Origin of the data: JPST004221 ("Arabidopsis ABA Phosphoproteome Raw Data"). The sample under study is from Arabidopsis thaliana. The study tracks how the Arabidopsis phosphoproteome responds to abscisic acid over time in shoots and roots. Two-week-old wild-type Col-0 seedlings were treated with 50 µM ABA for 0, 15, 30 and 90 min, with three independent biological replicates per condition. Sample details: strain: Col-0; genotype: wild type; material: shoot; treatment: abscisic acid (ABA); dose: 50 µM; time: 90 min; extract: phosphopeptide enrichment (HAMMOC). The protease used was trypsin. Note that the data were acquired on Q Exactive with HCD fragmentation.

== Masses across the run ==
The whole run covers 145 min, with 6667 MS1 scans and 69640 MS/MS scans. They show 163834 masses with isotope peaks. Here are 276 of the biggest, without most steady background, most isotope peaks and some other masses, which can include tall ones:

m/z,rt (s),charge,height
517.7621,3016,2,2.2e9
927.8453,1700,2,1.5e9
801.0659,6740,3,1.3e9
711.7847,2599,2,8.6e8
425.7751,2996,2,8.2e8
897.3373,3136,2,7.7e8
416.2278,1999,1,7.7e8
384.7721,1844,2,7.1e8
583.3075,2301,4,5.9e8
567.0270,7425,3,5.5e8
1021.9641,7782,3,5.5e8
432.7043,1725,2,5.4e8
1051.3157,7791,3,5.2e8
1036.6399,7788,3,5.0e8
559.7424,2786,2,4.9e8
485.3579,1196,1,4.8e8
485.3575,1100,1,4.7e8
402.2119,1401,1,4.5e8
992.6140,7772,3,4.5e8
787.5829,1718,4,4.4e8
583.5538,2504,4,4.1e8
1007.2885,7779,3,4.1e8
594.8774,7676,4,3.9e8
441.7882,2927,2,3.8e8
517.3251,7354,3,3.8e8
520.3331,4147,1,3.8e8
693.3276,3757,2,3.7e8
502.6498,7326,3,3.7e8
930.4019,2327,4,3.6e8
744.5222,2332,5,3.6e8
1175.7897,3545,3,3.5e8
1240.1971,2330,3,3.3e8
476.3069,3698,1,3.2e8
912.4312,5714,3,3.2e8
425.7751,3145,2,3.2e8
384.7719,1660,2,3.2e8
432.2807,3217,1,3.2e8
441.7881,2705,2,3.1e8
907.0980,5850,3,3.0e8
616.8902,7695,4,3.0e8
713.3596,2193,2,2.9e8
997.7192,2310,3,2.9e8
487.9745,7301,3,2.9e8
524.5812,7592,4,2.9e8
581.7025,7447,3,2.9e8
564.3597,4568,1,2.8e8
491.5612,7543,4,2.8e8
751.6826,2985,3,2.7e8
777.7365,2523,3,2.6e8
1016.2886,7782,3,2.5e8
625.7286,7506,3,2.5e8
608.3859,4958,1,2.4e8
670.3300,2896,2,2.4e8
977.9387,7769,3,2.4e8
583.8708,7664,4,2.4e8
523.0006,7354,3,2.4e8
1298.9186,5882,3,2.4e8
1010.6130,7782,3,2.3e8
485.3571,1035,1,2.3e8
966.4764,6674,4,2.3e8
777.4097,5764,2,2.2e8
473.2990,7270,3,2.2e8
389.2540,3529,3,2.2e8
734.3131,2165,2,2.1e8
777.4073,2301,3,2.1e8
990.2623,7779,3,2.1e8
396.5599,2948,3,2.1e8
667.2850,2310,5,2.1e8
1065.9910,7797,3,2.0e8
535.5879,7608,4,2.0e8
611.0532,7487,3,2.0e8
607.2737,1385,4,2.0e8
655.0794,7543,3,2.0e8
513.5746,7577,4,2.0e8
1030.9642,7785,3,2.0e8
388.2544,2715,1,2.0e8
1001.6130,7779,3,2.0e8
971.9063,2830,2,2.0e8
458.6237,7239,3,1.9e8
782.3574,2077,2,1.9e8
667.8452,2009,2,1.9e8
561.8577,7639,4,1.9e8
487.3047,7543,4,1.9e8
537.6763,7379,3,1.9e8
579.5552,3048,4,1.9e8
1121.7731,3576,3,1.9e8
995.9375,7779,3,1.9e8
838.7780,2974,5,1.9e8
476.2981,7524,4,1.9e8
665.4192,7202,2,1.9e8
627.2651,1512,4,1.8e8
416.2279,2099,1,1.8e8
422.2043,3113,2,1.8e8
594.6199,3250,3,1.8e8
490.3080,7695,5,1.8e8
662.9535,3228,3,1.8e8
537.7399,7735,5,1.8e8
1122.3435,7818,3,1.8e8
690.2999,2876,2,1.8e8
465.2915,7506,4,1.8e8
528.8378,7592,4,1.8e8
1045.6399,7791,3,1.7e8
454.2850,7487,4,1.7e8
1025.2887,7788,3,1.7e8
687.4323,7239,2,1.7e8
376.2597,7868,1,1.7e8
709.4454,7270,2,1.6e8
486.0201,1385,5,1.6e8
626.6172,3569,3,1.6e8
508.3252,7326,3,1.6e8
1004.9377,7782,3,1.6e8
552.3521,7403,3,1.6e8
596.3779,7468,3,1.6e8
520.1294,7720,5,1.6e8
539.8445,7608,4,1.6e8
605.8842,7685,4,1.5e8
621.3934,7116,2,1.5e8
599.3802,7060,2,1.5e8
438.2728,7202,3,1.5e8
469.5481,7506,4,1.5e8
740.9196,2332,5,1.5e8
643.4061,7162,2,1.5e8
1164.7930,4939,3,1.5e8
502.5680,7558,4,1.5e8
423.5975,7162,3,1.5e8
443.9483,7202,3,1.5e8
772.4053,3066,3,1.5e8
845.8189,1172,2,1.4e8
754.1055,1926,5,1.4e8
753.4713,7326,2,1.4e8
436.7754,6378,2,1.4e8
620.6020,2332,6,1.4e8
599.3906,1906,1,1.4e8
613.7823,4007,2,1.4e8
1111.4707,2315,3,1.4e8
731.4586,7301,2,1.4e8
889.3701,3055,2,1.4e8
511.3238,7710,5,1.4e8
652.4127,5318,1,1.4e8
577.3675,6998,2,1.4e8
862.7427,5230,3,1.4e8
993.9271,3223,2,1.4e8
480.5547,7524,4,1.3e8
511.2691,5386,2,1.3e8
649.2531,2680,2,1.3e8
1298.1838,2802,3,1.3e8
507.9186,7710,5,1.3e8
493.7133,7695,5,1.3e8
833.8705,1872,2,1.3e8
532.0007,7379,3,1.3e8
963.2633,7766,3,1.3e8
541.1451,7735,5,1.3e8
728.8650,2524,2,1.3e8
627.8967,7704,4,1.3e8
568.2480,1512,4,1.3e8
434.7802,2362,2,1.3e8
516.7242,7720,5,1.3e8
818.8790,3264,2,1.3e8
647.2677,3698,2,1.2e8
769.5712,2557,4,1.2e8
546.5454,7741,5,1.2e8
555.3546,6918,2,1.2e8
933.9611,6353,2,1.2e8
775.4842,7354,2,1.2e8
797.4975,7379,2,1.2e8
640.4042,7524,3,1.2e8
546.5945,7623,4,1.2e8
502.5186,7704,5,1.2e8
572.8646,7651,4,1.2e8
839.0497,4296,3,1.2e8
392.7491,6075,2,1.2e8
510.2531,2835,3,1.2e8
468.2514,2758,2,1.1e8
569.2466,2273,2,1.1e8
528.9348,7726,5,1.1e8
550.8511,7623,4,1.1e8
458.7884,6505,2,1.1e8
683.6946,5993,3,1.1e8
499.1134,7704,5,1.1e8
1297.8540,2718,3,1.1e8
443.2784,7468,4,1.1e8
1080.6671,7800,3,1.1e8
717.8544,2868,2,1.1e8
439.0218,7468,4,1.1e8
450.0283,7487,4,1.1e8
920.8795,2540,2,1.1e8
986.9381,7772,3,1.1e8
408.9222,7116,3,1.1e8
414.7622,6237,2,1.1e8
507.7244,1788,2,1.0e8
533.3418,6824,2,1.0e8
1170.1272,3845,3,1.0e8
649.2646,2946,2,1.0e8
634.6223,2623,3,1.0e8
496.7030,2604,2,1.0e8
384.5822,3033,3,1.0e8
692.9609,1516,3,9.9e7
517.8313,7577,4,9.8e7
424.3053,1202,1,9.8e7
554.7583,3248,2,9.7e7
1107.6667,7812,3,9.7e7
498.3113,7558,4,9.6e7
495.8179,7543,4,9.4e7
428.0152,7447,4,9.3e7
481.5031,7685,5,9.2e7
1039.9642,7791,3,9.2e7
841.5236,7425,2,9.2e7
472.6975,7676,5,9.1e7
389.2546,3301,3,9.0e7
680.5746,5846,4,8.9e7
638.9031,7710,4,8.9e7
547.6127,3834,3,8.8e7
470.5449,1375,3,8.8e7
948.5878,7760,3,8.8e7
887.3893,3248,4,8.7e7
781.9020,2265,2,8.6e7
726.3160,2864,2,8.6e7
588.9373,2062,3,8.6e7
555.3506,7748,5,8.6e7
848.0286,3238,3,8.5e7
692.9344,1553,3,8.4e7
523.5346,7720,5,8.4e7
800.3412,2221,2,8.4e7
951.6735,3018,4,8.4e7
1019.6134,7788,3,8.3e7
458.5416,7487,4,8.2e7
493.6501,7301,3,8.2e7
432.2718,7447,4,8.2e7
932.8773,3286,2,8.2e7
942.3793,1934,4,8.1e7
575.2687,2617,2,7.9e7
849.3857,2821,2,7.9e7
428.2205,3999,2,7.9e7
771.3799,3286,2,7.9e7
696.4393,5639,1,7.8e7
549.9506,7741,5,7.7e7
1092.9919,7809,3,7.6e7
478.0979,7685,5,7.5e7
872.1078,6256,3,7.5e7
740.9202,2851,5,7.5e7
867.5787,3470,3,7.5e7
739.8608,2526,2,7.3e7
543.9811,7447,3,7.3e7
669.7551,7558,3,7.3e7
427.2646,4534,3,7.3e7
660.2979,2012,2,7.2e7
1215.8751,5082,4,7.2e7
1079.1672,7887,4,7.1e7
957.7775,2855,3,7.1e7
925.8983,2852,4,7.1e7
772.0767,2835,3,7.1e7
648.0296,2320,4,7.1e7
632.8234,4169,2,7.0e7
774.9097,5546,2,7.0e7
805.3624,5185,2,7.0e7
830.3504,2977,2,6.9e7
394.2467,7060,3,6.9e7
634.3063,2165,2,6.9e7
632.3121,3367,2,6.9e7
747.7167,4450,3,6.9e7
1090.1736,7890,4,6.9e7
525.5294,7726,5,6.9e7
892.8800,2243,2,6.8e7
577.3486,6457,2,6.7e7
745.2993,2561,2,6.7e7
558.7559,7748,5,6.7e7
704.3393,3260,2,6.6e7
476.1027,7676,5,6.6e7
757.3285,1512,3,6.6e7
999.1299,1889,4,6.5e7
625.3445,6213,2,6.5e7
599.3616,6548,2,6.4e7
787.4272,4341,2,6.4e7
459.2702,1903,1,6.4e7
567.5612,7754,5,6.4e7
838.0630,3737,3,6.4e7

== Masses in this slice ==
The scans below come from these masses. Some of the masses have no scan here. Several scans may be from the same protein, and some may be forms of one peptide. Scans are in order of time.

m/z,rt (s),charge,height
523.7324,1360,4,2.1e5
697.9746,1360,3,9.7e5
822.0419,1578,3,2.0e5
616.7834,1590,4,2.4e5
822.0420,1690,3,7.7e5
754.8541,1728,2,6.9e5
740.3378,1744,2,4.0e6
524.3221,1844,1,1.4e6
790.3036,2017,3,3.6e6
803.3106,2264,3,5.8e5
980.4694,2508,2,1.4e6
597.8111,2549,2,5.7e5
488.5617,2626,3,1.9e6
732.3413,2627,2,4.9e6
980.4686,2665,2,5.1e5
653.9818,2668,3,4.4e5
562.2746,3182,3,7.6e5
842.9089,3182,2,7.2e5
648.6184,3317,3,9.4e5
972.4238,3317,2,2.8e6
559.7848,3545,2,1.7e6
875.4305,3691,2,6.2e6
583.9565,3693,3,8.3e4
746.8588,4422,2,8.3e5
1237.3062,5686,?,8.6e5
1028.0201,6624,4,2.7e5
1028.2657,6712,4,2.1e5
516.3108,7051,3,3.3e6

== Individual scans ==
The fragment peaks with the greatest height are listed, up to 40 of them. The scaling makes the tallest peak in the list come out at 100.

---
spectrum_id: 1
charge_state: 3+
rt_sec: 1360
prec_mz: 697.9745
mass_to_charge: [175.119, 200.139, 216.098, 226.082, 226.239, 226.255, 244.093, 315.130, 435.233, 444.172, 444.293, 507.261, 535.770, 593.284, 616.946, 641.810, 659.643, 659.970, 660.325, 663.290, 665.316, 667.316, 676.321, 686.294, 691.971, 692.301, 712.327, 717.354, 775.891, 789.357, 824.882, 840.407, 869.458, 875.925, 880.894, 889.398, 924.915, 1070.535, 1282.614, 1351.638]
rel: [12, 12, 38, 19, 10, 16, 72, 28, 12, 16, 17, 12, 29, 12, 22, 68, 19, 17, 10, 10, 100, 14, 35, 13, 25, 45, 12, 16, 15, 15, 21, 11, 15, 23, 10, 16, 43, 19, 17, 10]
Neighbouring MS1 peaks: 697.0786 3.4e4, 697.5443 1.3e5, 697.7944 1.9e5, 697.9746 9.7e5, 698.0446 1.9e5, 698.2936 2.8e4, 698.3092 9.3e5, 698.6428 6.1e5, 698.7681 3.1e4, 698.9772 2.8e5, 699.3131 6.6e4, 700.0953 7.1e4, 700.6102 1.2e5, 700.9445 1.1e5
Top hit: NEAEAKS[Phospho]PN[Deamidated]GGSGGSSHGVIR 90%
Fragment assignments: 175.12 -> y1 +R, 444.29 -> y4 +GVI, 869.46 -> y9, 435.23 -> y9^2+, 507.26 -> y11^2+ +GS, 1070.54 -> y12 +G, 535.77 -> y12^2+, 593.28 -> y13^2+ +N[Deamidated], 1282.61 -> y14 +P, 641.81 -> y14^2+, 789.36 -> y16^2+ +KS[Phospho], 824.88 -> y17^2+ +A, 889.40 -> y18^2+ +E, 924.92 -> y19^2+ +A, 616.95 -> y19^3+, 244.09 -> b2 +NE, 315.13 -> b3 +A, 444.17 -> b4 +E, 1351.64 -> y15-H3PO4, 676.32 -> y15-H3PO4^2+, 775.89 -> y17-H3PO4^2+, 840.41 -> y18-H3PO4^2+, 875.93 -> y19-H3PO4^2+, 226.08 -> b2-H2O, 712.33 -> b7-H3PO4, 216.10 -> a2, 665.32 -> p-H3PO4^3+, 691.97 -> p-H2O^3+, 692.30 -> p-NH3^3+, 200.14 -> AK internal

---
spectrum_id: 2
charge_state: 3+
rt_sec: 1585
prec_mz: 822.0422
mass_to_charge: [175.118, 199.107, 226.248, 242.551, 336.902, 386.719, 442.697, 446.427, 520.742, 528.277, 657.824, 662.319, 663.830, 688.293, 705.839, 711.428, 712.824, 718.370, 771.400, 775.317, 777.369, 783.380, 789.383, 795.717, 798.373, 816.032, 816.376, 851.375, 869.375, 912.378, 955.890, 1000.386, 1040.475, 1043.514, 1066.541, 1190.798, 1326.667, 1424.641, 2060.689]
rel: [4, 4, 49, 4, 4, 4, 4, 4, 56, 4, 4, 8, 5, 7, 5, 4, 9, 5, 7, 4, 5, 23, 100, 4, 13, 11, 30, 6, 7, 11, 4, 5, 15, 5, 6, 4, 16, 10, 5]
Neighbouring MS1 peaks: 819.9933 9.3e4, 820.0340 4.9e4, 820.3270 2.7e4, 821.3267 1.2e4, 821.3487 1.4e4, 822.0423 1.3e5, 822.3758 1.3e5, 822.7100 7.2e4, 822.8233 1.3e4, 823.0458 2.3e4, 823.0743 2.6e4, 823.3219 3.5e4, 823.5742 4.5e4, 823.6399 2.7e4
Top hit: ERGESESHKPSVSGQPLS[Phospho]STER 40% or ERGESESHKPSVSGQPLSS[Phospho]TER 35% or ERGESESHKPSVSGQPLSST[Phospho]ER 15%
The site of the modification is ambiguous.
Fragment assignments, assuming the first: 175.12 -> y1 +R, 869.38 -> y7, 1424.64 -> y13, 712.82 -> y13^2+, 688.29 -> b6, 775.32 -> b7 +S, 912.38 -> b8 +H, 1040.48 -> b9 +K, 520.74 -> b9^2+, 662.32 -> b12^2+ +PSV, 705.84 -> b13^2+ +S, 798.37 -> b15^2+ +GQ, 771.40 -> y7-H3PO4, 1043.51 -> y10-H3PO4, 1326.67 -> y13-H3PO4, 663.83 -> y13-H3PO4^2+, 789.38 -> p-H3PO4^3+, 816.03 -> p-H2O^3+

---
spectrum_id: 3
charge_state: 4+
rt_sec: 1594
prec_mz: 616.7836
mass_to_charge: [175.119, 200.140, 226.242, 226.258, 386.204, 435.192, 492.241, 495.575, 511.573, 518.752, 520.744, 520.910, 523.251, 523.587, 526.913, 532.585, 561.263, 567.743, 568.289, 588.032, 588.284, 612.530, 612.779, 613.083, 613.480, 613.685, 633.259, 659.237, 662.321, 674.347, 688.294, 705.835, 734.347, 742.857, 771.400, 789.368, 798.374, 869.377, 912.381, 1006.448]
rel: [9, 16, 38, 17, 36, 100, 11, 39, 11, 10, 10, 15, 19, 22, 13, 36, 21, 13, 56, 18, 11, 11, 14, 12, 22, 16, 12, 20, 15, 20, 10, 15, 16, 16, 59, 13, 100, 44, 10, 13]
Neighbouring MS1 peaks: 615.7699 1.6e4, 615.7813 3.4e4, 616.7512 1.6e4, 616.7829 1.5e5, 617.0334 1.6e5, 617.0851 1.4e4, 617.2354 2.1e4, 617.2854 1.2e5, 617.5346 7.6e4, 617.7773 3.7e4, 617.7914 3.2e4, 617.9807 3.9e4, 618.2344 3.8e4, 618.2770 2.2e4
Top hit: ERGESESHKPSVSGQPLS[Phospho]STER 90% or ERGESESHKPSVSGQPLSS[Phospho]TER 5%
The site of the modification is ambiguous.
Fragment assignments, assuming the first: 175.12 -> y1 +R, 492.24 -> y4 +STE, 659.24 -> y5 +S[Phospho], 869.38 -> y7 +PL, 435.19 -> y7^2+, 688.29 -> b6, 912.38 -> b8 +SH, 520.74 -> b9^2+ +K, 612.78 -> b11^2+ +PS, 662.32 -> b12^2+ +V, 705.84 -> b13^2+ +S, 734.35 -> b14^2+ +G, 798.37 -> b15^2+ +Q, 532.59 -> b15^3+, 561.26 -> y5-H3PO4, 674.35 -> y6-H3PO4, 771.40 -> y7-H3PO4, 386.20 -> y7-H3PO4^2+, 789.37 -> b15-H2O^2+, 612.53 -> p-NH3^4+

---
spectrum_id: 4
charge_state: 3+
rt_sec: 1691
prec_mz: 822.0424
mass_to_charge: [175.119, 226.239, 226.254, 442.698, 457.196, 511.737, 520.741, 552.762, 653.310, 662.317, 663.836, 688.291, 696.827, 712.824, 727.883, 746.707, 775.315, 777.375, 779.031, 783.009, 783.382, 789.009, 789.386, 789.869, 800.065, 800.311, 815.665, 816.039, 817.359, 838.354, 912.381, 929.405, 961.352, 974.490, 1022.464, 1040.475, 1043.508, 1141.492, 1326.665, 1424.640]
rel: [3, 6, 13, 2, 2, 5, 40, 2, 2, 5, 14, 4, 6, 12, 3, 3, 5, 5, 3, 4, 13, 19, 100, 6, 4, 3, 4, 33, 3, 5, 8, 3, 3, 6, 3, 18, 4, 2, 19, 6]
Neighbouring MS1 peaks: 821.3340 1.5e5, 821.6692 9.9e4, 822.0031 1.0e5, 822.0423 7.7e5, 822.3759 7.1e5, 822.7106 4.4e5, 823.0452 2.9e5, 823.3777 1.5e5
Same neutral mass as scan 3, in a different charge state, but 2 min later. A modification may sit on another residue here, which would move the fragments between the two sites. The peaks in common include that scan's b6, b8, b9^2+, b12^2+ and y1.
Top hit: ERGESESHKPSVS[Phospho]GQPLSSTER 85%
Fragment assignments: 175.12 -> y1 +R, 974.49 -> y9, 1141.49 -> y10 +S[Phospho], 1424.64 -> y13 +PSV, 712.82 -> y13^2+, 779.03 -> y21^3+, 688.29 -> b6, 775.32 -> b7 +S, 912.38 -> b8 +H, 1040.48 -> b9 +K, 520.74 -> b9^2+, 662.32 -> b12^2+ +PSV, 838.35 -> b15^2+ +S[Phospho]GQ, 1043.51 -> y10-H3PO4, 1326.67 -> y13-H3PO4, 663.84 -> y13-H3PO4^2+, 727.88 -> y14-H3PO4^2+, 1022.46 -> b9-H2O, 511.74 -> b9-H2O^2+, 653.31 -> b12-H2O^2+, 696.83 -> b13-H3PO4^2+, 789.39 -> p-H3PO4^3+, 816.04 -> p-H2O^3+

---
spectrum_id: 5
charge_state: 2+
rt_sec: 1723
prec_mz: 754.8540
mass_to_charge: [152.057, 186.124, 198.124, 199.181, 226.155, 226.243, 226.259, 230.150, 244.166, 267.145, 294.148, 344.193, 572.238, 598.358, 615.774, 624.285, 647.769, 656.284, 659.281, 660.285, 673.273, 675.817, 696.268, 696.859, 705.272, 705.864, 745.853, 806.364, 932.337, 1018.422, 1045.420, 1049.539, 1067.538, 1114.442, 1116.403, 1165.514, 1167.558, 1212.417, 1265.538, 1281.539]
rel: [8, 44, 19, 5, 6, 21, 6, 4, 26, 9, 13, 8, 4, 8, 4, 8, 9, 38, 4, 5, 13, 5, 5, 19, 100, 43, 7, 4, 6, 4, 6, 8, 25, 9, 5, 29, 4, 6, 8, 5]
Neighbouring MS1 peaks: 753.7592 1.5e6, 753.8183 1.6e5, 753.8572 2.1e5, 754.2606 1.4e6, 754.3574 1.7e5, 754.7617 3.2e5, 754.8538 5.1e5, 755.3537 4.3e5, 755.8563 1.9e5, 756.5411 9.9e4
Top hit: SAGKPSSS[Phospho]EPSGLPK 40% or SAGKPS[Phospho]SSEPSGLPK 30% or SAGKPSS[Phospho]SEPSGLPK 20%
The site of the modification is ambiguous.
Fragment assignments, assuming the first: 244.17 -> y2 +PK, 598.36 -> y6, 1165.51 -> y11, 675.82 -> y13^2+ +GK, 344.19 -> b4, 1265.54 -> b13, 226.16 -> y2-H2O, 1067.54 -> y11-H3PO4, 1167.56 -> b13-H3PO4, 705.86 -> p-H3PO4^2+, 745.85 -> p-H2O^2+

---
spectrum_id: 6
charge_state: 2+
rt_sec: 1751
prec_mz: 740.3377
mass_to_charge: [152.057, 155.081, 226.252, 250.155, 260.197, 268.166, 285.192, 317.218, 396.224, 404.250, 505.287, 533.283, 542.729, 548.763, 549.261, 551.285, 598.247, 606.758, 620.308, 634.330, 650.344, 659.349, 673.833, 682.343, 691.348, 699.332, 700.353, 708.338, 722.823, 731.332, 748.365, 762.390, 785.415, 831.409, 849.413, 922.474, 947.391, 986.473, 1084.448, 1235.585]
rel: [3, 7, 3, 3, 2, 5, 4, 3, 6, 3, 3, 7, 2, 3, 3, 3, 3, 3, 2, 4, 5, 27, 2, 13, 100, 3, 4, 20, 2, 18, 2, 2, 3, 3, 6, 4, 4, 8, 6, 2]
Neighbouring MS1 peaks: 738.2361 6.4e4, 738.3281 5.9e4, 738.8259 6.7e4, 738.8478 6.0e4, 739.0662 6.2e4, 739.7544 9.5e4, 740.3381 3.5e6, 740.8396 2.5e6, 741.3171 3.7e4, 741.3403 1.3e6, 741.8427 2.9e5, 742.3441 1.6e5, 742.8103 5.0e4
Top hit: GPLQHTQS[Phospho]M[Oxidation]SGLK 99%
Fragment assignments: 260.20 -> y2 +LK, 317.22 -> y3 +G, 404.25 -> y4 +S, 551.29 -> y5 +M[Oxidation], 947.39 -> y8 +TQS[Phospho], 1084.45 -> y9 +H, 542.73 -> y9^2+, 606.76 -> y10^2+ +Q, 155.08 -> b2 +GP, 268.17 -> b3 +L, 396.22 -> b4 +Q, 533.28 -> b5 +H, 634.33 -> b6 +T, 762.39 -> b7 +Q, 620.31 -> y6-H3PO4, 748.37 -> y7-H3PO4, 849.41 -> y8-H3PO4, 986.47 -> y9-H3PO4, 598.25 -> y10-NH3^2+, 250.16 -> b3-H2O, 831.41 -> b8-H3PO4, 1235.59 -> b12-H3PO4, 505.29 -> a5, 691.35 -> p-H3PO4^2+, 708.34 -> p-CH4SO^2+, 731.33 -> p-H2O^2+

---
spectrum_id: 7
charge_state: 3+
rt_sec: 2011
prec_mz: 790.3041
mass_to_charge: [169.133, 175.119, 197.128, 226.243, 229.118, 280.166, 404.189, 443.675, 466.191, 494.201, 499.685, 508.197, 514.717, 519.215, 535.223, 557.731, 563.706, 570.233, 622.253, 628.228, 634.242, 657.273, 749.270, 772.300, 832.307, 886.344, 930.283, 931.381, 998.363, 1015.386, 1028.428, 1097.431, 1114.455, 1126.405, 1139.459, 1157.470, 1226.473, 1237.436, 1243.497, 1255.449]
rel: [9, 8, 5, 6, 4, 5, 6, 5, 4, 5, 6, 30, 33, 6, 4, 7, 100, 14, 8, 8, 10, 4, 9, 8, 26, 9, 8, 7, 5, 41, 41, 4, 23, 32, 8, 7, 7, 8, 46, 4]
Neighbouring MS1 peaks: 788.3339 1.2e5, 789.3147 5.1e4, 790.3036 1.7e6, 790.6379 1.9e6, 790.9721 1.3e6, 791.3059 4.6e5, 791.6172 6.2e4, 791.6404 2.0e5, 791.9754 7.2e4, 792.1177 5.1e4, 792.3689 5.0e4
Top hit: NGYHNADNEVEPVT[Phospho]DDDNDR 99%
Fragment assignments: 175.12 -> y1 +R, 404.19 -> y3 +ND, 519.22 -> y4 +D, 634.24 -> y5 +D, 749.27 -> y6 +D, 930.28 -> y7 +T[Phospho], 1126.41 -> y9 +PV, 563.71 -> y9^2+, 1255.45 -> y10 +E, 628.23 -> y10^2+, 657.27 -> b6, 772.30 -> b7 +D, 886.34 -> b8 +N, 443.68 -> b8^2+, 1015.39 -> b9 +E, 508.20 -> b9^2+, 1114.46 -> b10 +V, 557.73 -> b10^2+, 1243.50 -> b11 +E, 622.25 -> b11^2+, 832.31 -> y7-H3PO4, 931.38 -> y8-H3PO4, 466.19 -> y8-H3PO4^2+, 1028.43 -> y9-H3PO4, 514.72 -> y9-H3PO4^2+, 1157.47 -> y10-H3PO4, 1237.44 -> y10-H2O, 998.36 -> b9-NH3, 499.69 -> b9-NH3^2+, 1097.43 -> b10-NH3, 1226.47 -> b11-NH3, 169.13 -> PV-CO internal, 197.13 -> PV internal, 229.12 -> EV internal

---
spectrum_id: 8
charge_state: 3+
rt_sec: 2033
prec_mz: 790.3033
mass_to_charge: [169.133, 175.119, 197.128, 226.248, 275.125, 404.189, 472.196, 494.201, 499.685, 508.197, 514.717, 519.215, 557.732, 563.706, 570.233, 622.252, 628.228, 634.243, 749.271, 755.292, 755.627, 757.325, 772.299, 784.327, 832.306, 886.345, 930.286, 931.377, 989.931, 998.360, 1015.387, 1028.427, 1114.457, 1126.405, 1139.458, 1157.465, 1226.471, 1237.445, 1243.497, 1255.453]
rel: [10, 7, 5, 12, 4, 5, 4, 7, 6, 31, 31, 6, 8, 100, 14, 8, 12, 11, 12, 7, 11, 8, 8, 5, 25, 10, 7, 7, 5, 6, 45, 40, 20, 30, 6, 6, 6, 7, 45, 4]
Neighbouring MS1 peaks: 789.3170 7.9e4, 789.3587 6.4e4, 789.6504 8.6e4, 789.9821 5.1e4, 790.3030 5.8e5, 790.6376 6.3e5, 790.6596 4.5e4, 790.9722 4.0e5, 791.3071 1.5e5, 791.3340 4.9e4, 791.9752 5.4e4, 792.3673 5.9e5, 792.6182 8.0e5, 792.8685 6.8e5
The same precursor as scan 7 and at about the same time. Recurring here: that scan's y4, y5, y6, y7, y9, y9^2+, y10 and y10^2+.
Top hit: NGYHNADNEVEPVT[Phospho]DDDNDR 99%
Fragment assignments: 175.12 -> y1 +R, 404.19 -> y3 +ND, 519.22 -> y4 +D, 634.24 -> y5 +D, 749.27 -> y6 +D, 930.29 -> y7 +T[Phospho], 1126.41 -> y9 +PV, 563.71 -> y9^2+, 1255.45 -> y10 +E, 628.23 -> y10^2+, 472.20 -> b4, 772.30 -> b7 +NAD, 886.35 -> b8 +N, 1015.39 -> b9 +E, 508.20 -> b9^2+, 1114.46 -> b10 +V, 557.73 -> b10^2+, 1243.50 -> b11 +E, 622.25 -> b11^2+, 832.31 -> y7-H3PO4, 931.38 -> y8-H3PO4, 1028.43 -> y9-H3PO4, 514.72 -> y9-H3PO4^2+, 1157.47 -> y10-H3PO4, 1237.45 -> y10-H2O, 998.36 -> b9-NH3, 499.69 -> b9-NH3^2+, 1226.47 -> b11-NH3, 169.13 -> PV-CO internal, 197.13 -> PV internal

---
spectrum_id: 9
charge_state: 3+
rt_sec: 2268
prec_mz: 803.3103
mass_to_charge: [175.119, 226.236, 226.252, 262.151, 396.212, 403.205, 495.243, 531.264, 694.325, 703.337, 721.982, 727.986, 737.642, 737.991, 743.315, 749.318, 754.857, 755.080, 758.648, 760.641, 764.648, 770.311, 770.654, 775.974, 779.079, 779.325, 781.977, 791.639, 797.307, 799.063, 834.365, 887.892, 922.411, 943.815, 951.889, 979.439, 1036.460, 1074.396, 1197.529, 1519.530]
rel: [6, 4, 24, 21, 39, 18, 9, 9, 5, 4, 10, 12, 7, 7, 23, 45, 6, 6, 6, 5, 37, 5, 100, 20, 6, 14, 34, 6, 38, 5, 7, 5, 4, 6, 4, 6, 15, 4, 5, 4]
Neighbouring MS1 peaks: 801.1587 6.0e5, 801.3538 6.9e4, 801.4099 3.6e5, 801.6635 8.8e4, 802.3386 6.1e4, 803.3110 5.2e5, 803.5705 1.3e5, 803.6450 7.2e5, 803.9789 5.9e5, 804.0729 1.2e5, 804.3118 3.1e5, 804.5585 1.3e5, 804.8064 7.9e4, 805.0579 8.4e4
Top hit: EM[Oxidation]NDHDM[Oxidation]SSLEES[Phospho]PRFESR 85%
Fragment assignments: 175.12 -> y1 +R, 262.15 -> y2 +S, 396.21 -> y6^2+, 951.89 -> y15^2+, 495.24 -> y8-H3PO4^2+, 703.34 -> y12-H3PO4^2+, 743.32 -> y12-H2O^2+, 834.37 -> y14-H3PO4^2+, 1519.53 -> b13-H3PO4, 770.65 -> p-H3PO4^3+, 781.98 -> p-CH4SO^3+, 797.31 -> p-H2O^3+

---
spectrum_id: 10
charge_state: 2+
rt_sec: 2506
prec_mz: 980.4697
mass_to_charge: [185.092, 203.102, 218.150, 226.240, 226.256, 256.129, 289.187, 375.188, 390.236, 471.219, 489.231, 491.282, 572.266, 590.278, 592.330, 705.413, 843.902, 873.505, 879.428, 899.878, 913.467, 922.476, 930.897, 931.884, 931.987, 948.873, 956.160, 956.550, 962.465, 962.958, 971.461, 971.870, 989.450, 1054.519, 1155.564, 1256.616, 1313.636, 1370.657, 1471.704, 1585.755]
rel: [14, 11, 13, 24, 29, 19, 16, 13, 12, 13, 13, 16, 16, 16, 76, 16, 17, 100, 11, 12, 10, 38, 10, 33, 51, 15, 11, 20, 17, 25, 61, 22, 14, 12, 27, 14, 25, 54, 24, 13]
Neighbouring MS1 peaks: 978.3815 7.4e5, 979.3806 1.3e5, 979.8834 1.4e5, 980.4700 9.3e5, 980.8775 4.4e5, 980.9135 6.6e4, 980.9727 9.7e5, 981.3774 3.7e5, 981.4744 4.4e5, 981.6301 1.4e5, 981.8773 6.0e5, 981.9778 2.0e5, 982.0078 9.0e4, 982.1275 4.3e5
Top hit: TTATNTGGTTT[Phospho]PAITTTAAK 99%
Fragment assignments: 218.15 -> y2 +AK, 289.19 -> y3 +A, 390.24 -> y4 +T, 491.28 -> y5 +T, 592.33 -> y6 +T, 705.41 -> y7 +I, 873.51 -> y9 +PA, 1054.52 -> y10 +T[Phospho], 1155.56 -> y11 +T, 1256.62 -> y12 +T, 1313.64 -> y13 +G, 1370.66 -> y14 +G, 1471.70 -> y15 +T, 1585.76 -> y16 +N, 843.90 -> y17^2+ +T, 879.43 -> y18^2+ +A, 203.10 -> b2 +TT, 375.19 -> b4 +AT, 489.23 -> b5 +N, 590.28 -> b6 +T, 956.55 -> y10-H3PO4, 185.09 -> b2-H2O, 256.13 -> b3-H2O, 471.22 -> b5-H2O, 572.27 -> b6-H2O, 989.45 -> b11-H3PO4, 971.46 -> p-H2O^2+

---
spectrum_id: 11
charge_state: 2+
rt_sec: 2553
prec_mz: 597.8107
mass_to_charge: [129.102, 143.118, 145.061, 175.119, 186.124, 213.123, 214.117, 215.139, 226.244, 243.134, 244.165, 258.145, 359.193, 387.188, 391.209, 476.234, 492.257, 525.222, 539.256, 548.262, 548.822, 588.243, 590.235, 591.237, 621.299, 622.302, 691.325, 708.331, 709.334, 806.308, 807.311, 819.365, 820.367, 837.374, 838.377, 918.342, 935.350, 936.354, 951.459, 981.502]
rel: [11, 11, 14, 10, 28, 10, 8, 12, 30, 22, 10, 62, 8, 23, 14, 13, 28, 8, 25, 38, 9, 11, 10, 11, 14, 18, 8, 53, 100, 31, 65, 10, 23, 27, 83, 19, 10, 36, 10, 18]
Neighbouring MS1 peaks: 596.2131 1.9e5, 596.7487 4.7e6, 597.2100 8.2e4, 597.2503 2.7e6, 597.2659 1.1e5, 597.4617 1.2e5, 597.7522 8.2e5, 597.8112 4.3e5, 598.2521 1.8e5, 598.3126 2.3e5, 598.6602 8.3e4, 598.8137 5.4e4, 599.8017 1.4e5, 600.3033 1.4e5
Top hit: NVDS[Phospho]IIKTPK 35% or NVDSIIKT[Phospho]PK 25%
The site of the modification is ambiguous.
Fragment assignments, assuming the first: 244.17 -> y2 +PK, 981.50 -> y8, 214.12 -> b2 +NV, 951.46 -> b8, 476.23 -> b8^2+, 129.10 -> y1-H2O, 186.12 -> a2, 548.82 -> p-H3PO4^2+

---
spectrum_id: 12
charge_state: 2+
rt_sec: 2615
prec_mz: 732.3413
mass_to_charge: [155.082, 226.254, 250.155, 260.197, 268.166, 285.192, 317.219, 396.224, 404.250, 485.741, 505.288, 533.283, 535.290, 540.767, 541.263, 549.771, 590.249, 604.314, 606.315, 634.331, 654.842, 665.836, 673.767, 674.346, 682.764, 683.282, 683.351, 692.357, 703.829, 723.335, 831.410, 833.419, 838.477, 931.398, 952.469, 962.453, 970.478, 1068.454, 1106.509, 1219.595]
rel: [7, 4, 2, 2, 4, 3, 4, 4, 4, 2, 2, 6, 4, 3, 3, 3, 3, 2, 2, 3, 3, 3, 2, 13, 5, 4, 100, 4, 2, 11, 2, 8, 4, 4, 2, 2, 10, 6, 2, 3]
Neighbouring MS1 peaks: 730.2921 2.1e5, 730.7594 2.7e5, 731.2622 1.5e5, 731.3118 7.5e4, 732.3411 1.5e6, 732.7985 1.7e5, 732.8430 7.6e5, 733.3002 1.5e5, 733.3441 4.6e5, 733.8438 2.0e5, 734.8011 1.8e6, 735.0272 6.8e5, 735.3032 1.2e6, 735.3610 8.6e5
Relative to scan 6, this peptide measures about 15.99 Da lighter. Shared peaks include scan 6's b2, b3, b4, b5, b6, y2, y3 and y4. Moved by the same mass: scan 6's y5 to 535.29, y8 to 931.40, y9 to 1068.45.
Top hit: GPLQHTQS[Phospho]MSGLK 98%
Fragment assignments: 260.20 -> y2 +LK, 317.22 -> y3 +G, 404.25 -> y4 +S, 535.29 -> y5 +M, 931.40 -> y8 +TQS[Phospho], 1068.45 -> y9 +H, 703.83 -> y12^2+ +PLQ, 155.08 -> b2 +GP, 268.17 -> b3 +L, 396.22 -> b4 +Q, 533.28 -> b5 +H, 634.33 -> b6 +T, 604.31 -> y6-H3PO4, 833.42 -> y8-H3PO4, 970.48 -> y9-H3PO4, 485.74 -> y9-H3PO4^2+, 549.77 -> y10-H3PO4^2+, 590.25 -> y10-NH3^2+, 606.32 -> y11-H3PO4^2+, 654.84 -> y12-H3PO4^2+, 250.16 -> b3-H2O, 831.41 -> b8-H3PO4, 962.45 -> b9-H3PO4, 1106.51 -> b11-H3PO4, 1219.60 -> b12-H3PO4, 505.29 -> a5, 683.35 -> p-H3PO4^2+, 723.34 -> p-H2O^2+

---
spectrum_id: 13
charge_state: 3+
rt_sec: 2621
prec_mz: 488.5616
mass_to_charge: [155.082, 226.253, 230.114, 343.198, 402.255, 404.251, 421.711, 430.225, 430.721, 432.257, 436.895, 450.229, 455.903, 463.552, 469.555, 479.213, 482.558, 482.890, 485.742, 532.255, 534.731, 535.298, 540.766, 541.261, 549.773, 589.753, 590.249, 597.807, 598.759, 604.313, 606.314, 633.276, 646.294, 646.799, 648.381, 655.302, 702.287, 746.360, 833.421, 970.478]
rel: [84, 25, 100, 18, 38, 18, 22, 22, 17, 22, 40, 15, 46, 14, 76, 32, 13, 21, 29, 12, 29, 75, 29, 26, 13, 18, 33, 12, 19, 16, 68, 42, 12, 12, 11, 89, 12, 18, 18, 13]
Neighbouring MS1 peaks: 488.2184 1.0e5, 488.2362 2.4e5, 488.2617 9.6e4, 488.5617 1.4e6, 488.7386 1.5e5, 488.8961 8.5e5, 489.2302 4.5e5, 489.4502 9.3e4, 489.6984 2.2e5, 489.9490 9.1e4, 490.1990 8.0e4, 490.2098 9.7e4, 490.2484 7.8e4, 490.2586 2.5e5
Compared with scan 6, the neutral mass is about 16.00 Da lighter. The peaks in common include scan 6's b2 and y4. Moved by the same mass, divided by the ion's charge: that scan's y9^2+ to 534.73, y10^2+ to 598.76.
Top hit: GPLQHTQS[Phospho]MSGLK 98%
Fragment assignments: 404.25 -> y4, 702.29 -> y6 +S[Phospho]M, 534.73 -> y9^2+ +HTQ, 598.76 -> y10^2+ +Q, 655.30 -> y11^2+ +L, 469.56 -> y12^3+ +P, 155.08 -> b2 +GP, 604.31 -> y6-H3PO4, 833.42 -> y8-H3PO4, 970.48 -> y9-H3PO4, 485.74 -> y9-H3PO4^2+, 549.77 -> y10-H3PO4^2+, 589.75 -> y10-H2O^2+, 590.25 -> y10-NH3^2+, 606.31 -> y11-H3PO4^2+, 646.29 -> y11-H2O^2+, 455.90 -> p-H3PO4^3+, 482.56 -> p-H2O^3+, 482.89 -> p-NH3^3+, 230.11 -> TQ internal, 646.80 -> y11-H2O^2+ iso1

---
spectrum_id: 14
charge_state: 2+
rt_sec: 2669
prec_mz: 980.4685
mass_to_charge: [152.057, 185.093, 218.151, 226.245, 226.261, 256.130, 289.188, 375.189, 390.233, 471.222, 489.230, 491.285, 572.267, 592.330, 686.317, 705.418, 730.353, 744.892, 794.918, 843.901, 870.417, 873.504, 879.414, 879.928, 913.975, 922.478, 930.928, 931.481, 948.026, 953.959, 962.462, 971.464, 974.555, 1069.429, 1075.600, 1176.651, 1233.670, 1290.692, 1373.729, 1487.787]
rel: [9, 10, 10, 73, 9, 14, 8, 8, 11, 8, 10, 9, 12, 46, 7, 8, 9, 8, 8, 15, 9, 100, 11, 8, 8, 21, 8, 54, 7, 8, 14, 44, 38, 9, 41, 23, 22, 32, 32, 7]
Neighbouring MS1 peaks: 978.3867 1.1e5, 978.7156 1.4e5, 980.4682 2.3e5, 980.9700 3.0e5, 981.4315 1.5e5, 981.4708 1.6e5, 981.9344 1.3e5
The same precursor as scan 10, but 3 min later. A modification may sit on another residue here, which would move the fragments between the two sites. Recurring here: that scan's y3, y4, y5, y6, y7, y9, y17^2+ and y18^2+.
Top hit: TTATNT[Phospho]GGTTTPAITTTAAK 99%
Fragment assignments: 218.15 -> y2 +AK, 289.19 -> y3 +A, 390.23 -> y4 +T, 491.29 -> y5 +T, 592.33 -> y6 +T, 705.42 -> y7 +I, 873.50 -> y9 +PA, 974.56 -> y10 +T, 1075.60 -> y11 +T, 1176.65 -> y12 +T, 1233.67 -> y13 +G, 1290.69 -> y14 +G, 843.90 -> y17^2+ +TNT[Phospho], 879.41 -> y18^2+ +A, 375.19 -> b4, 489.23 -> b5 +N, 1373.73 -> y15-H3PO4, 1487.79 -> y16-H3PO4, 794.92 -> y17-H3PO4^2+, 870.42 -> y18-H2O^2+, 185.09 -> b2-H2O, 256.13 -> b3-H2O, 471.22 -> b5-H2O, 572.27 -> b6-H3PO4, 686.32 -> b8-H3PO4, 1069.43 -> b11-H2O, 931.48 -> p-H3PO4^2+, 971.46 -> p-H2O^2+

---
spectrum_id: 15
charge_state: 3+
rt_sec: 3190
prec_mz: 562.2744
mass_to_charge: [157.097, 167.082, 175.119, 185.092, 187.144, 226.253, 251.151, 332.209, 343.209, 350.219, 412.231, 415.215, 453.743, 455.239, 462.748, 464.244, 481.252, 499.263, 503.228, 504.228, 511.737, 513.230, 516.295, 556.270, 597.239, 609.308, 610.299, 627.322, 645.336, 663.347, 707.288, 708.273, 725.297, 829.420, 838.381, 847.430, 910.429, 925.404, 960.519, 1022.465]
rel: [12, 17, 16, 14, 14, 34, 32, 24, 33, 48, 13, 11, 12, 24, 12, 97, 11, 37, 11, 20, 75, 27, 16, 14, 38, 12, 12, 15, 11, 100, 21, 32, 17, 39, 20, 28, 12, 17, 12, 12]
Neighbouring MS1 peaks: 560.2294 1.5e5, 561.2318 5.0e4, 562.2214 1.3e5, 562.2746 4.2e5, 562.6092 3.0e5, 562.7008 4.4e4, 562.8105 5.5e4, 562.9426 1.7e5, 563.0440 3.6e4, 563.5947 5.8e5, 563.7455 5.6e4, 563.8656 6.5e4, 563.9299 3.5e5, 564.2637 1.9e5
Top hit: HLVPSEPSLQSS[Phospho]PAR 99%
Fragment assignments: 175.12 -> y1 +R, 343.21 -> y3 +PA, 597.24 -> y5 +SS[Phospho], 725.30 -> y6 +Q, 838.38 -> y7 +L, 1022.47 -> y9 +PS, 511.74 -> y9^2+, 251.15 -> b2 +HL, 350.22 -> b3 +V, 663.35 -> b6 +PSE, 847.43 -> b8 +PS, 960.52 -> b9 +L, 412.23 -> y4-H3PO4, 499.26 -> y5-H3PO4, 627.32 -> y6-H3PO4, 707.29 -> y6-H2O, 708.27 -> y6-NH3, 462.75 -> y9-H3PO4^2+, 503.23 -> y9-NH3^2+, 332.21 -> b3-H2O, 516.30 -> b5-H2O, 645.34 -> b6-H2O, 829.42 -> b8-H2O, 415.22 -> b8-H2O^2+, 556.27 -> p-H2O^3+, 157.10 -> PS-CO internal, 167.08 -> PS-H2O internal, 185.09 -> PS internal

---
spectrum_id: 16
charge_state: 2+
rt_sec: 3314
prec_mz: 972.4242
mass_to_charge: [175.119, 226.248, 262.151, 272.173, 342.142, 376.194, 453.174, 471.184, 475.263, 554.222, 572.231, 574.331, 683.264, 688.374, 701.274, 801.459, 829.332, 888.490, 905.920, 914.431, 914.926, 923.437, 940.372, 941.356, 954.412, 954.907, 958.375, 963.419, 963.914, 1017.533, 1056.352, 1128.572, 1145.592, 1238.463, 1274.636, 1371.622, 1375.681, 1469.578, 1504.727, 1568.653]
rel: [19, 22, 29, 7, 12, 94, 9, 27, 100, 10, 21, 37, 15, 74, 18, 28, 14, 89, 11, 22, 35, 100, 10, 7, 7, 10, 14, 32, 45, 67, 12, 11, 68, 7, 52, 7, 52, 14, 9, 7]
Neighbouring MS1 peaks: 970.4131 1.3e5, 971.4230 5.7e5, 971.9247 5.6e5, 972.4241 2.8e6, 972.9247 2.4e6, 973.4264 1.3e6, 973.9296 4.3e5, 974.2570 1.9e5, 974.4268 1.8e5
Top hit: GTNS[Phospho]ETEQESLNVVNSR 75% or GT[Phospho]NSETEQESLNVVNSR 20%
The site of the modification is ambiguous.
Fragment assignments, assuming the first: 175.12 -> y1 +R, 262.15 -> y2 +S, 376.19 -> y3 +N, 475.26 -> y4 +V, 574.33 -> y5 +V, 688.37 -> y6 +N, 801.46 -> y7 +L, 888.49 -> y8 +S, 1017.53 -> y9 +E, 1145.59 -> y10 +Q, 1274.64 -> y11 +E, 1375.68 -> y12 +T, 1504.73 -> y13 +E, 1056.35 -> b9, 1469.58 -> b13, 1568.65 -> b14 +V, 1128.57 -> y10-NH3, 342.14 -> b4-H3PO4, 471.18 -> b5-H3PO4, 572.23 -> b6-H3PO4, 701.27 -> b7-H3PO4, 829.33 -> b8-H3PO4, 958.38 -> b9-H3PO4, 1238.46 -> b11-H2O, 923.44 -> p-H3PO4^2+, 963.42 -> p-H2O^2+, 963.91 -> p-NH3^2+

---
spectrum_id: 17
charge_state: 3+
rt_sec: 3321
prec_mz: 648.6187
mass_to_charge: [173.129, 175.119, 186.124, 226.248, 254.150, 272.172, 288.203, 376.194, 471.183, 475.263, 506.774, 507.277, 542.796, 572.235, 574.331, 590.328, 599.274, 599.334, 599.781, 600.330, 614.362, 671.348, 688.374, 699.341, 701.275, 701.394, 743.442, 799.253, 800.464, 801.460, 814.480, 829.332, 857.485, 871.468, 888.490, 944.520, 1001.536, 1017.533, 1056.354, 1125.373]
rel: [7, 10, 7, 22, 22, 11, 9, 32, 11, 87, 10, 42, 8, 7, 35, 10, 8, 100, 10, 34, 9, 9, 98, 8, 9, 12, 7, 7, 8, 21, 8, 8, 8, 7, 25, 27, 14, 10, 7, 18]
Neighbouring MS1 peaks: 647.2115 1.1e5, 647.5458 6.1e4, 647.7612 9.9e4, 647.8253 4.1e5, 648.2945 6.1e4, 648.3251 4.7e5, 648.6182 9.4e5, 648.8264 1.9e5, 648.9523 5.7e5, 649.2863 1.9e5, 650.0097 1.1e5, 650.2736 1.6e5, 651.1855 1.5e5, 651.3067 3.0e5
Top hit: GTNS[Phospho]ETEQESLNVVNSR 60% or GT[Phospho]NSETEQESLNVVNSR 25% or GTNSET[Phospho]EQESLNVVNSR 10%
The site of the modification is ambiguous.
Fragment assignments, assuming the first: 175.12 -> y1 +R, 376.19 -> y3 +NS, 475.26 -> y4 +V, 574.33 -> y5 +V, 688.37 -> y6 +N, 801.46 -> y7 +L, 888.49 -> y8 +S, 1017.53 -> y9 +E, 799.25 -> b7, 1056.35 -> b9 +QE, 671.35 -> y6-NH3, 871.47 -> y8-NH3, 471.18 -> b5-H3PO4, 572.24 -> b6-H3PO4, 701.28 -> b7-H3PO4, 829.33 -> b8-H3PO4, 1125.37 -> b10-H2O

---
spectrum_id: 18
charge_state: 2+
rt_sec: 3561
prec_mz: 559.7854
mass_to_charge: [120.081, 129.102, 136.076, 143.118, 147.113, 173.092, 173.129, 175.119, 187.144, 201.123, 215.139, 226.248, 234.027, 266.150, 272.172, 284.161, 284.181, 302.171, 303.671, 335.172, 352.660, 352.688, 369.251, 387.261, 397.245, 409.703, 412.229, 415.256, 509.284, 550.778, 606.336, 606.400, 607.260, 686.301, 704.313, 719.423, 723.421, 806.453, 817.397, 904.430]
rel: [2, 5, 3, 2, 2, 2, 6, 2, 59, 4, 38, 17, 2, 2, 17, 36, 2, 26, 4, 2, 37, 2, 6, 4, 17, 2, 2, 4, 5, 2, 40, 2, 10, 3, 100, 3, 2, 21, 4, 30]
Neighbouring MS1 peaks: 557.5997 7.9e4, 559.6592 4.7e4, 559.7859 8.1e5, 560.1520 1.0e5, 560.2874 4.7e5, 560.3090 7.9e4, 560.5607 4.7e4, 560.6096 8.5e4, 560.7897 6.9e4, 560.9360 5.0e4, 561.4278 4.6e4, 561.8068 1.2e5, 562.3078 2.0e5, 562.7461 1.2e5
Top hit: TLSLPPAS[Phospho]PR 99%
Fragment assignments: 175.12 -> y1 +R, 272.17 -> y2 +P, 607.26 -> y5 +PAS[Phospho], 704.31 -> y6 +P, 352.66 -> y6^2+, 817.40 -> y7 +L, 904.43 -> y8 +S, 215.14 -> b2 +TL, 302.17 -> b3 +S, 415.26 -> b4 +L, 412.23 -> y4-H3PO4, 509.28 -> y5-H3PO4, 606.34 -> y6-H3PO4, 686.30 -> y6-H2O, 303.67 -> y6-H3PO4^2+, 719.42 -> y7-H3PO4, 806.45 -> y8-H3PO4, 284.16 -> b3-H2O, 397.25 -> b4-H2O, 187.14 -> a2, 387.26 -> a4, 550.78 -> p-H2O^2+, 173.13 -> LS-CO internal, 201.12 -> LS internal, 266.15 -> PPA internal

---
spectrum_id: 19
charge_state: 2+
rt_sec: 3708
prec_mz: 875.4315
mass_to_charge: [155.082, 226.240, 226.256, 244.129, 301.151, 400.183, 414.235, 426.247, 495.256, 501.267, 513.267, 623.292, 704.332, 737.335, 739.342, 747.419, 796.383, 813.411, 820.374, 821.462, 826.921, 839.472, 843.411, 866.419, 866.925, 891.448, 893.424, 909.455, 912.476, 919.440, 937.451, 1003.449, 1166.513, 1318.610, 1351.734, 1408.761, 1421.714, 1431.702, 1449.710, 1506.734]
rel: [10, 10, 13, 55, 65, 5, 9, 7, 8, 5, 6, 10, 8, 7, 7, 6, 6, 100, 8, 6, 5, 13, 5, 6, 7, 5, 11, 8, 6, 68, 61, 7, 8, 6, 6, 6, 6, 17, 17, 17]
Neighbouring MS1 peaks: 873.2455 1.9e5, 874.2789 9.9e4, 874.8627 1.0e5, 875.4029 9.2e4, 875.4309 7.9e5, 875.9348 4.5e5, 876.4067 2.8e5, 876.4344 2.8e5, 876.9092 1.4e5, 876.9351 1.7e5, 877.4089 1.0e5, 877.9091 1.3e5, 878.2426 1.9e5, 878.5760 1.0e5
Top hit: TRS[Phospho]VVNTVPTNSIGPQ 85% or T[Phospho]RSVVNTVPTNSIGPQ 10%
The site of the modification is ambiguous.
Fragment assignments, assuming the first: 244.13 -> y2 +PQ, 301.15 -> y3 +G, 414.24 -> y4 +I, 501.27 -> y5 +S, 813.41 -> y8 +PTN, 912.48 -> y9 +V, 623.29 -> b5, 737.34 -> b6 +N, 937.45 -> b8 +TV, 1449.71 -> b13, 1506.73 -> b14 +G, 796.38 -> y8-NH3, 426.25 -> b4-H3PO4, 820.37 -> b7-H2O, 839.47 -> b8-H3PO4, 919.44 -> b8-H2O, 1318.61 -> b12-H2O, 1351.73 -> b13-H3PO4, 1431.70 -> b13-H2O, 1408.76 -> b14-H3PO4, 909.46 -> a8, 1421.71 -> a13, 866.42 -> p-H2O^2+, 866.93 -> p-NH3^2+, 155.08 -> GP internal, 400.18 -> PTNS internal, 513.27 -> PTNSI internal

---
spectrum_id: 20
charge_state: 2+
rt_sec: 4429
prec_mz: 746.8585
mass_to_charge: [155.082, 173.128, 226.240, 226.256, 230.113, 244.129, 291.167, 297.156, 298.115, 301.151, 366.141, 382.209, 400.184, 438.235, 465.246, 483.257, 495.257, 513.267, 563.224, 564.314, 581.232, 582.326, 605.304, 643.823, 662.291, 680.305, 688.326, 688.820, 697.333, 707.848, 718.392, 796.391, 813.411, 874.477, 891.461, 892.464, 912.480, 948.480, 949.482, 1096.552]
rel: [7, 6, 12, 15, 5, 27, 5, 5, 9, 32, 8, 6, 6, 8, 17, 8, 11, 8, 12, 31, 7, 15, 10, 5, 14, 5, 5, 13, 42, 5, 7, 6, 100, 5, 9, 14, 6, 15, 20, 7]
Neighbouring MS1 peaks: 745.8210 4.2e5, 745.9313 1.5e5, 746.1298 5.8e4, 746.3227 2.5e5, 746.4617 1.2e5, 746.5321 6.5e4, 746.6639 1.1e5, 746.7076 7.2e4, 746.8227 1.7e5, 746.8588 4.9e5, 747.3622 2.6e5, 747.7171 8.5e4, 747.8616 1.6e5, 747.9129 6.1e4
Against scan 19, this peptide measures about 257.15 Da lighter. The peaks in common include scan 19's y2, y3, y8 and y9. Shifted by that mass: that scan's b5 to 366.14 (b3 here), b8 to 680.31 (b6 here).
Top hit: S[Phospho]VVNTVPTNSIGPQ 90%
Fragment assignments: 244.13 -> y2 +PQ, 301.15 -> y3 +G, 813.41 -> y8, 912.48 -> y9 +V, 366.14 -> b3 +S[Phospho]VV, 581.23 -> b5 +NT, 680.31 -> b6 +V, 796.39 -> y8-NH3, 382.21 -> b4-H3PO4, 483.26 -> b5-H3PO4, 563.22 -> b5-H2O, 582.33 -> b6-H3PO4, 662.29 -> b6-H2O, 155.08 -> GP internal, 400.18 -> PTNS internal, 513.27 -> PTNSI internal

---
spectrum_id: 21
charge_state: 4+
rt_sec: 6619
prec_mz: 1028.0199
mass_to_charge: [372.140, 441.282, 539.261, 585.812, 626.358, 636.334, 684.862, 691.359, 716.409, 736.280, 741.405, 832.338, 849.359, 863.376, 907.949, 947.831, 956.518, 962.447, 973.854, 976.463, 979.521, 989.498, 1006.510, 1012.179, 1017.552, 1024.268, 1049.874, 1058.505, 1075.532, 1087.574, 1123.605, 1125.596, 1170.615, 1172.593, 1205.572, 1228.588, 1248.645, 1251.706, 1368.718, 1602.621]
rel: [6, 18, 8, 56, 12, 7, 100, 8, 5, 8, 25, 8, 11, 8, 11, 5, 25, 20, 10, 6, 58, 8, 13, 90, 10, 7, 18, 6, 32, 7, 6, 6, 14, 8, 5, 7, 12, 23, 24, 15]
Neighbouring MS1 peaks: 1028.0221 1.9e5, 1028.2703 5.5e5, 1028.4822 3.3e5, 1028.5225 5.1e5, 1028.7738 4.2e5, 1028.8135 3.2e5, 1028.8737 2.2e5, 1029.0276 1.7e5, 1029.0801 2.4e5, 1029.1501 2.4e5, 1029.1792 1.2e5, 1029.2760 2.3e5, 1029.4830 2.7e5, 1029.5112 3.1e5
Top hit: VDYENDLLLPPYPVHPPLSLGLDNNNGYLSHLPS[Phospho]KK 30% or VDYENDLLLPPYPVHPPLSLGLDNNNGYLSHIPS[Phospho]KK 30%
Leucine and isoleucine cannot be told apart here.
Fragment assignments, assuming the first: 539.26 -> y4, 1012.18 -> y27^3+, 1049.87 -> y28^3+ +L, 1087.57 -> y29^3+ +L, 736.28 -> b6, 849.36 -> b7 +L, 962.45 -> b8 +L, 1075.53 -> b9 +L, 1172.59 -> b10 +P, 441.28 -> y4-H3PO4, 1123.61 -> y21-H3PO4^2+, 832.34 -> b7-NH3, 1058.51 -> b9-NH3, 691.36 -> PPYPVH internal

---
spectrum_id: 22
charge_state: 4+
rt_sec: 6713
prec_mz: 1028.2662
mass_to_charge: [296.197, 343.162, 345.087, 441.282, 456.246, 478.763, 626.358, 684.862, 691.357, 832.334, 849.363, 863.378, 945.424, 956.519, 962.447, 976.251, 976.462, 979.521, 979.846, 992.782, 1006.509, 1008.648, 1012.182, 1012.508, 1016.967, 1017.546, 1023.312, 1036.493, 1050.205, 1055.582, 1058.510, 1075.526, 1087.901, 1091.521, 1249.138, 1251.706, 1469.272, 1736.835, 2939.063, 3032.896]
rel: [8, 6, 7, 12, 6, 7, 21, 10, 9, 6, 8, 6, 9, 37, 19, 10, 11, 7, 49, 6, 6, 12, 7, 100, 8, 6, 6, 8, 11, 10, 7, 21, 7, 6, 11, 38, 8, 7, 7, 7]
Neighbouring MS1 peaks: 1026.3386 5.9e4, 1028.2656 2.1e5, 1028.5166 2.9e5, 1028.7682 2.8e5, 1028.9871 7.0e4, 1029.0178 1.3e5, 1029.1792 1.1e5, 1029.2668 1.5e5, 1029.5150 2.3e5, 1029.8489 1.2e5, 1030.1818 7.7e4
Top hit: VDYENDLLLPPYPVHPPLSLGLDNNN[Deamidated]GYLSHLPS[Phospho]KK 25% or VDYENDLLLPPYPVHPPLSLGLDNNNGYLSHLPS[Phospho]KK picked at isotope +1 10% or VDYENDLLLPPYPVHPPLSLGLDNNNGYLSHIPS[Phospho]KK picked at isotope +1 10% or VDYENDLLLPPYPVHPPLSLGLDN[Deamidated]NNGYLSHLPS[Phospho]KK 5%
Fragment assignments, assuming the first: 1012.51 -> y27^3+, 1050.21 -> y28^3+ +L, 1087.90 -> y29^3+ +L, 849.36 -> b7, 962.45 -> b8 +L, 1075.53 -> b9 +L, 441.28 -> y4-H3PO4, 1469.27 -> y27-H3PO4^2+, 832.33 -> b7-NH3, 945.42 -> b8-NH3, 1058.51 -> b9-NH3, 343.16 -> NDL internal, 456.25 -> NDLL internal, 691.36 -> PPYPVH internal

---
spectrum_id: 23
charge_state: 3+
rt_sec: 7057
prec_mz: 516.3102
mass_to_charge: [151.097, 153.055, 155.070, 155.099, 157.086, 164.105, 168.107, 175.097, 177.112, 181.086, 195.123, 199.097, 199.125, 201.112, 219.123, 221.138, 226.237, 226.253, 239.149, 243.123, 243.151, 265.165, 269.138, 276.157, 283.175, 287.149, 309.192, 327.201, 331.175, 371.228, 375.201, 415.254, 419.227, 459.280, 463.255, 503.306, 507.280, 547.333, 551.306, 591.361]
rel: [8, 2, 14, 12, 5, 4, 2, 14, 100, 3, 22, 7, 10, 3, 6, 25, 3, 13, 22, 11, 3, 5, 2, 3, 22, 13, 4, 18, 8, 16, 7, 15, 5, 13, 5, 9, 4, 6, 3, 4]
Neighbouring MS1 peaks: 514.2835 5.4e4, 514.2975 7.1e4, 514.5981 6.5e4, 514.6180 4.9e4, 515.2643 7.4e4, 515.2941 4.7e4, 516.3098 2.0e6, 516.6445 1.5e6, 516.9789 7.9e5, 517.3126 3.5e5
Top hit: no peptide assigned

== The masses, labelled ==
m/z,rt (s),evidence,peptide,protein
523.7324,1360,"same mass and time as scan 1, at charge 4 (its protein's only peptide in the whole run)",NEAEAKS[Phospho]PN[Deamidated]GGSGGSSHGVIR,PDV2 (rests on one peptide)
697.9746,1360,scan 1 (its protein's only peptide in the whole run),NEAEAKS[Phospho]PN[Deamidated]GGSGGSSHGVIR,PDV2 (rests on one peptide)
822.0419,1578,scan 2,ERGESESHKPSVSGQPLS[Phospho]STER (site uncertain),TAF1
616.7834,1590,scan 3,ERGESESHKPSVSGQPLS[Phospho]STER (site uncertain),TAF1
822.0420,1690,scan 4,ERGESESHKPSVS[Phospho]GQPLSSTER,TAF1
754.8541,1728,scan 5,SAGKPSSS[Phospho]EPSGLPK (site uncertain),TAF1
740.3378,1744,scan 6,GPLQHTQS[Phospho]M[Oxidation]SGLK,"BZIP transcription factor, putative (DUF1664) (F4I978)"
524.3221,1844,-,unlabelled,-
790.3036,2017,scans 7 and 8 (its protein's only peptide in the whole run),NGYHNADNEVEPVT[Phospho]DDDNDR,ROPGAP7 (rests on one peptide)
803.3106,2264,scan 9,EM[Oxidation]NDHDM[Oxidation]SSLEES[Phospho]PRFESR,TAF1
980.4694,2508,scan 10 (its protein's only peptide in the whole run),TTATNTGGTTT[Phospho]PAITTTAAK,At4g36750 (rests on one peptide)
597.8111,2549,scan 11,NVDS[Phospho]IIKTPK (only a guess),"TAF1, if the peptide is right"
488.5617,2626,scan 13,GPLQHTQS[Phospho]MSGLK,"BZIP transcription factor, putative (DUF1664) (F4I978)"
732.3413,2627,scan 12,GPLQHTQS[Phospho]MSGLK,"BZIP transcription factor, putative (DUF1664) (F4I978)"
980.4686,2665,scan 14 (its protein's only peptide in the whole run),TTATNT[Phospho]GGTTTPAITTTAAK,At4g36750 (rests on one peptide)
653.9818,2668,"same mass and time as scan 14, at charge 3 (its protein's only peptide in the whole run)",TTATNT[Phospho]GGTTTPAITTTAAK,At4g36750 (rests on one peptide)
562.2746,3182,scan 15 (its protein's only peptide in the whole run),HLVPSEPSLQSS[Phospho]PAR,CPL1 (rests on one peptide)
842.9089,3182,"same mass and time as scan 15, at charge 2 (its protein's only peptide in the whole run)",HLVPSEPSLQSS[Phospho]PAR,CPL1 (rests on one peptide)
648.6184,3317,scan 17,GTNS[Phospho]ETEQESLNVVNSR (site uncertain),TAF1
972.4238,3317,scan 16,GTNS[Phospho]ETEQESLNVVNSR (site uncertain),TAF1
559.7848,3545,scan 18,TLSLPPAS[Phospho]PR,"BZIP transcription factor, putative (DUF1664) (F4I978)"
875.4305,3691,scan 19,TRS[Phospho]VVNTVPTNSIGPQ (site uncertain),"BZIP transcription factor, putative (DUF1664) (F4I978)"
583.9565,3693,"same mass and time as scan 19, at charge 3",TRS[Phospho]VVNTVPTNSIGPQ (site uncertain),"BZIP transcription factor, putative (DUF1664) (F4I978)"
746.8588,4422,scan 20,S[Phospho]VVNTVPTNSIGPQ,"BZIP transcription factor, putative (DUF1664) (F4I978)"
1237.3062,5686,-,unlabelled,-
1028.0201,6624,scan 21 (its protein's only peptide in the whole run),VDYENDLLLPPYPVHPPLSLGLDNNNGYLSHLPS[Phospho]KK (only a guess),"PDV2, if the peptide is right (rests on one peptide)"
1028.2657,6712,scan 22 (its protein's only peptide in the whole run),VDYENDLLLPPYPVHPPLSLGLDNNN[Deamidated]GYLSHLPS[Phospho]KK (only a guess),"PDV2, if the peptide is right (rests on one peptide)"
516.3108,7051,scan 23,unlabelled,-

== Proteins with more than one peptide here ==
- Scans 2, 3, 4, 5, 9, 16 and 17: 4 peptides of Transcription initiation factor TFIID subunit 1 (TAF1, Q8LRK9). These scans cover residues 400-416, 1433-1447, 1557-1578 and 1631-1649 of its 1919 residues. Scan 11 may belong here too.
- Scans 6, 12, 13, 18, 19 and 20: 4 peptides of BZIP transcription factor, putative (DUF1664) (At1g24267, F4I978). These scans cover residues 260-269, 285-297 and 329-344 of its 344 residues.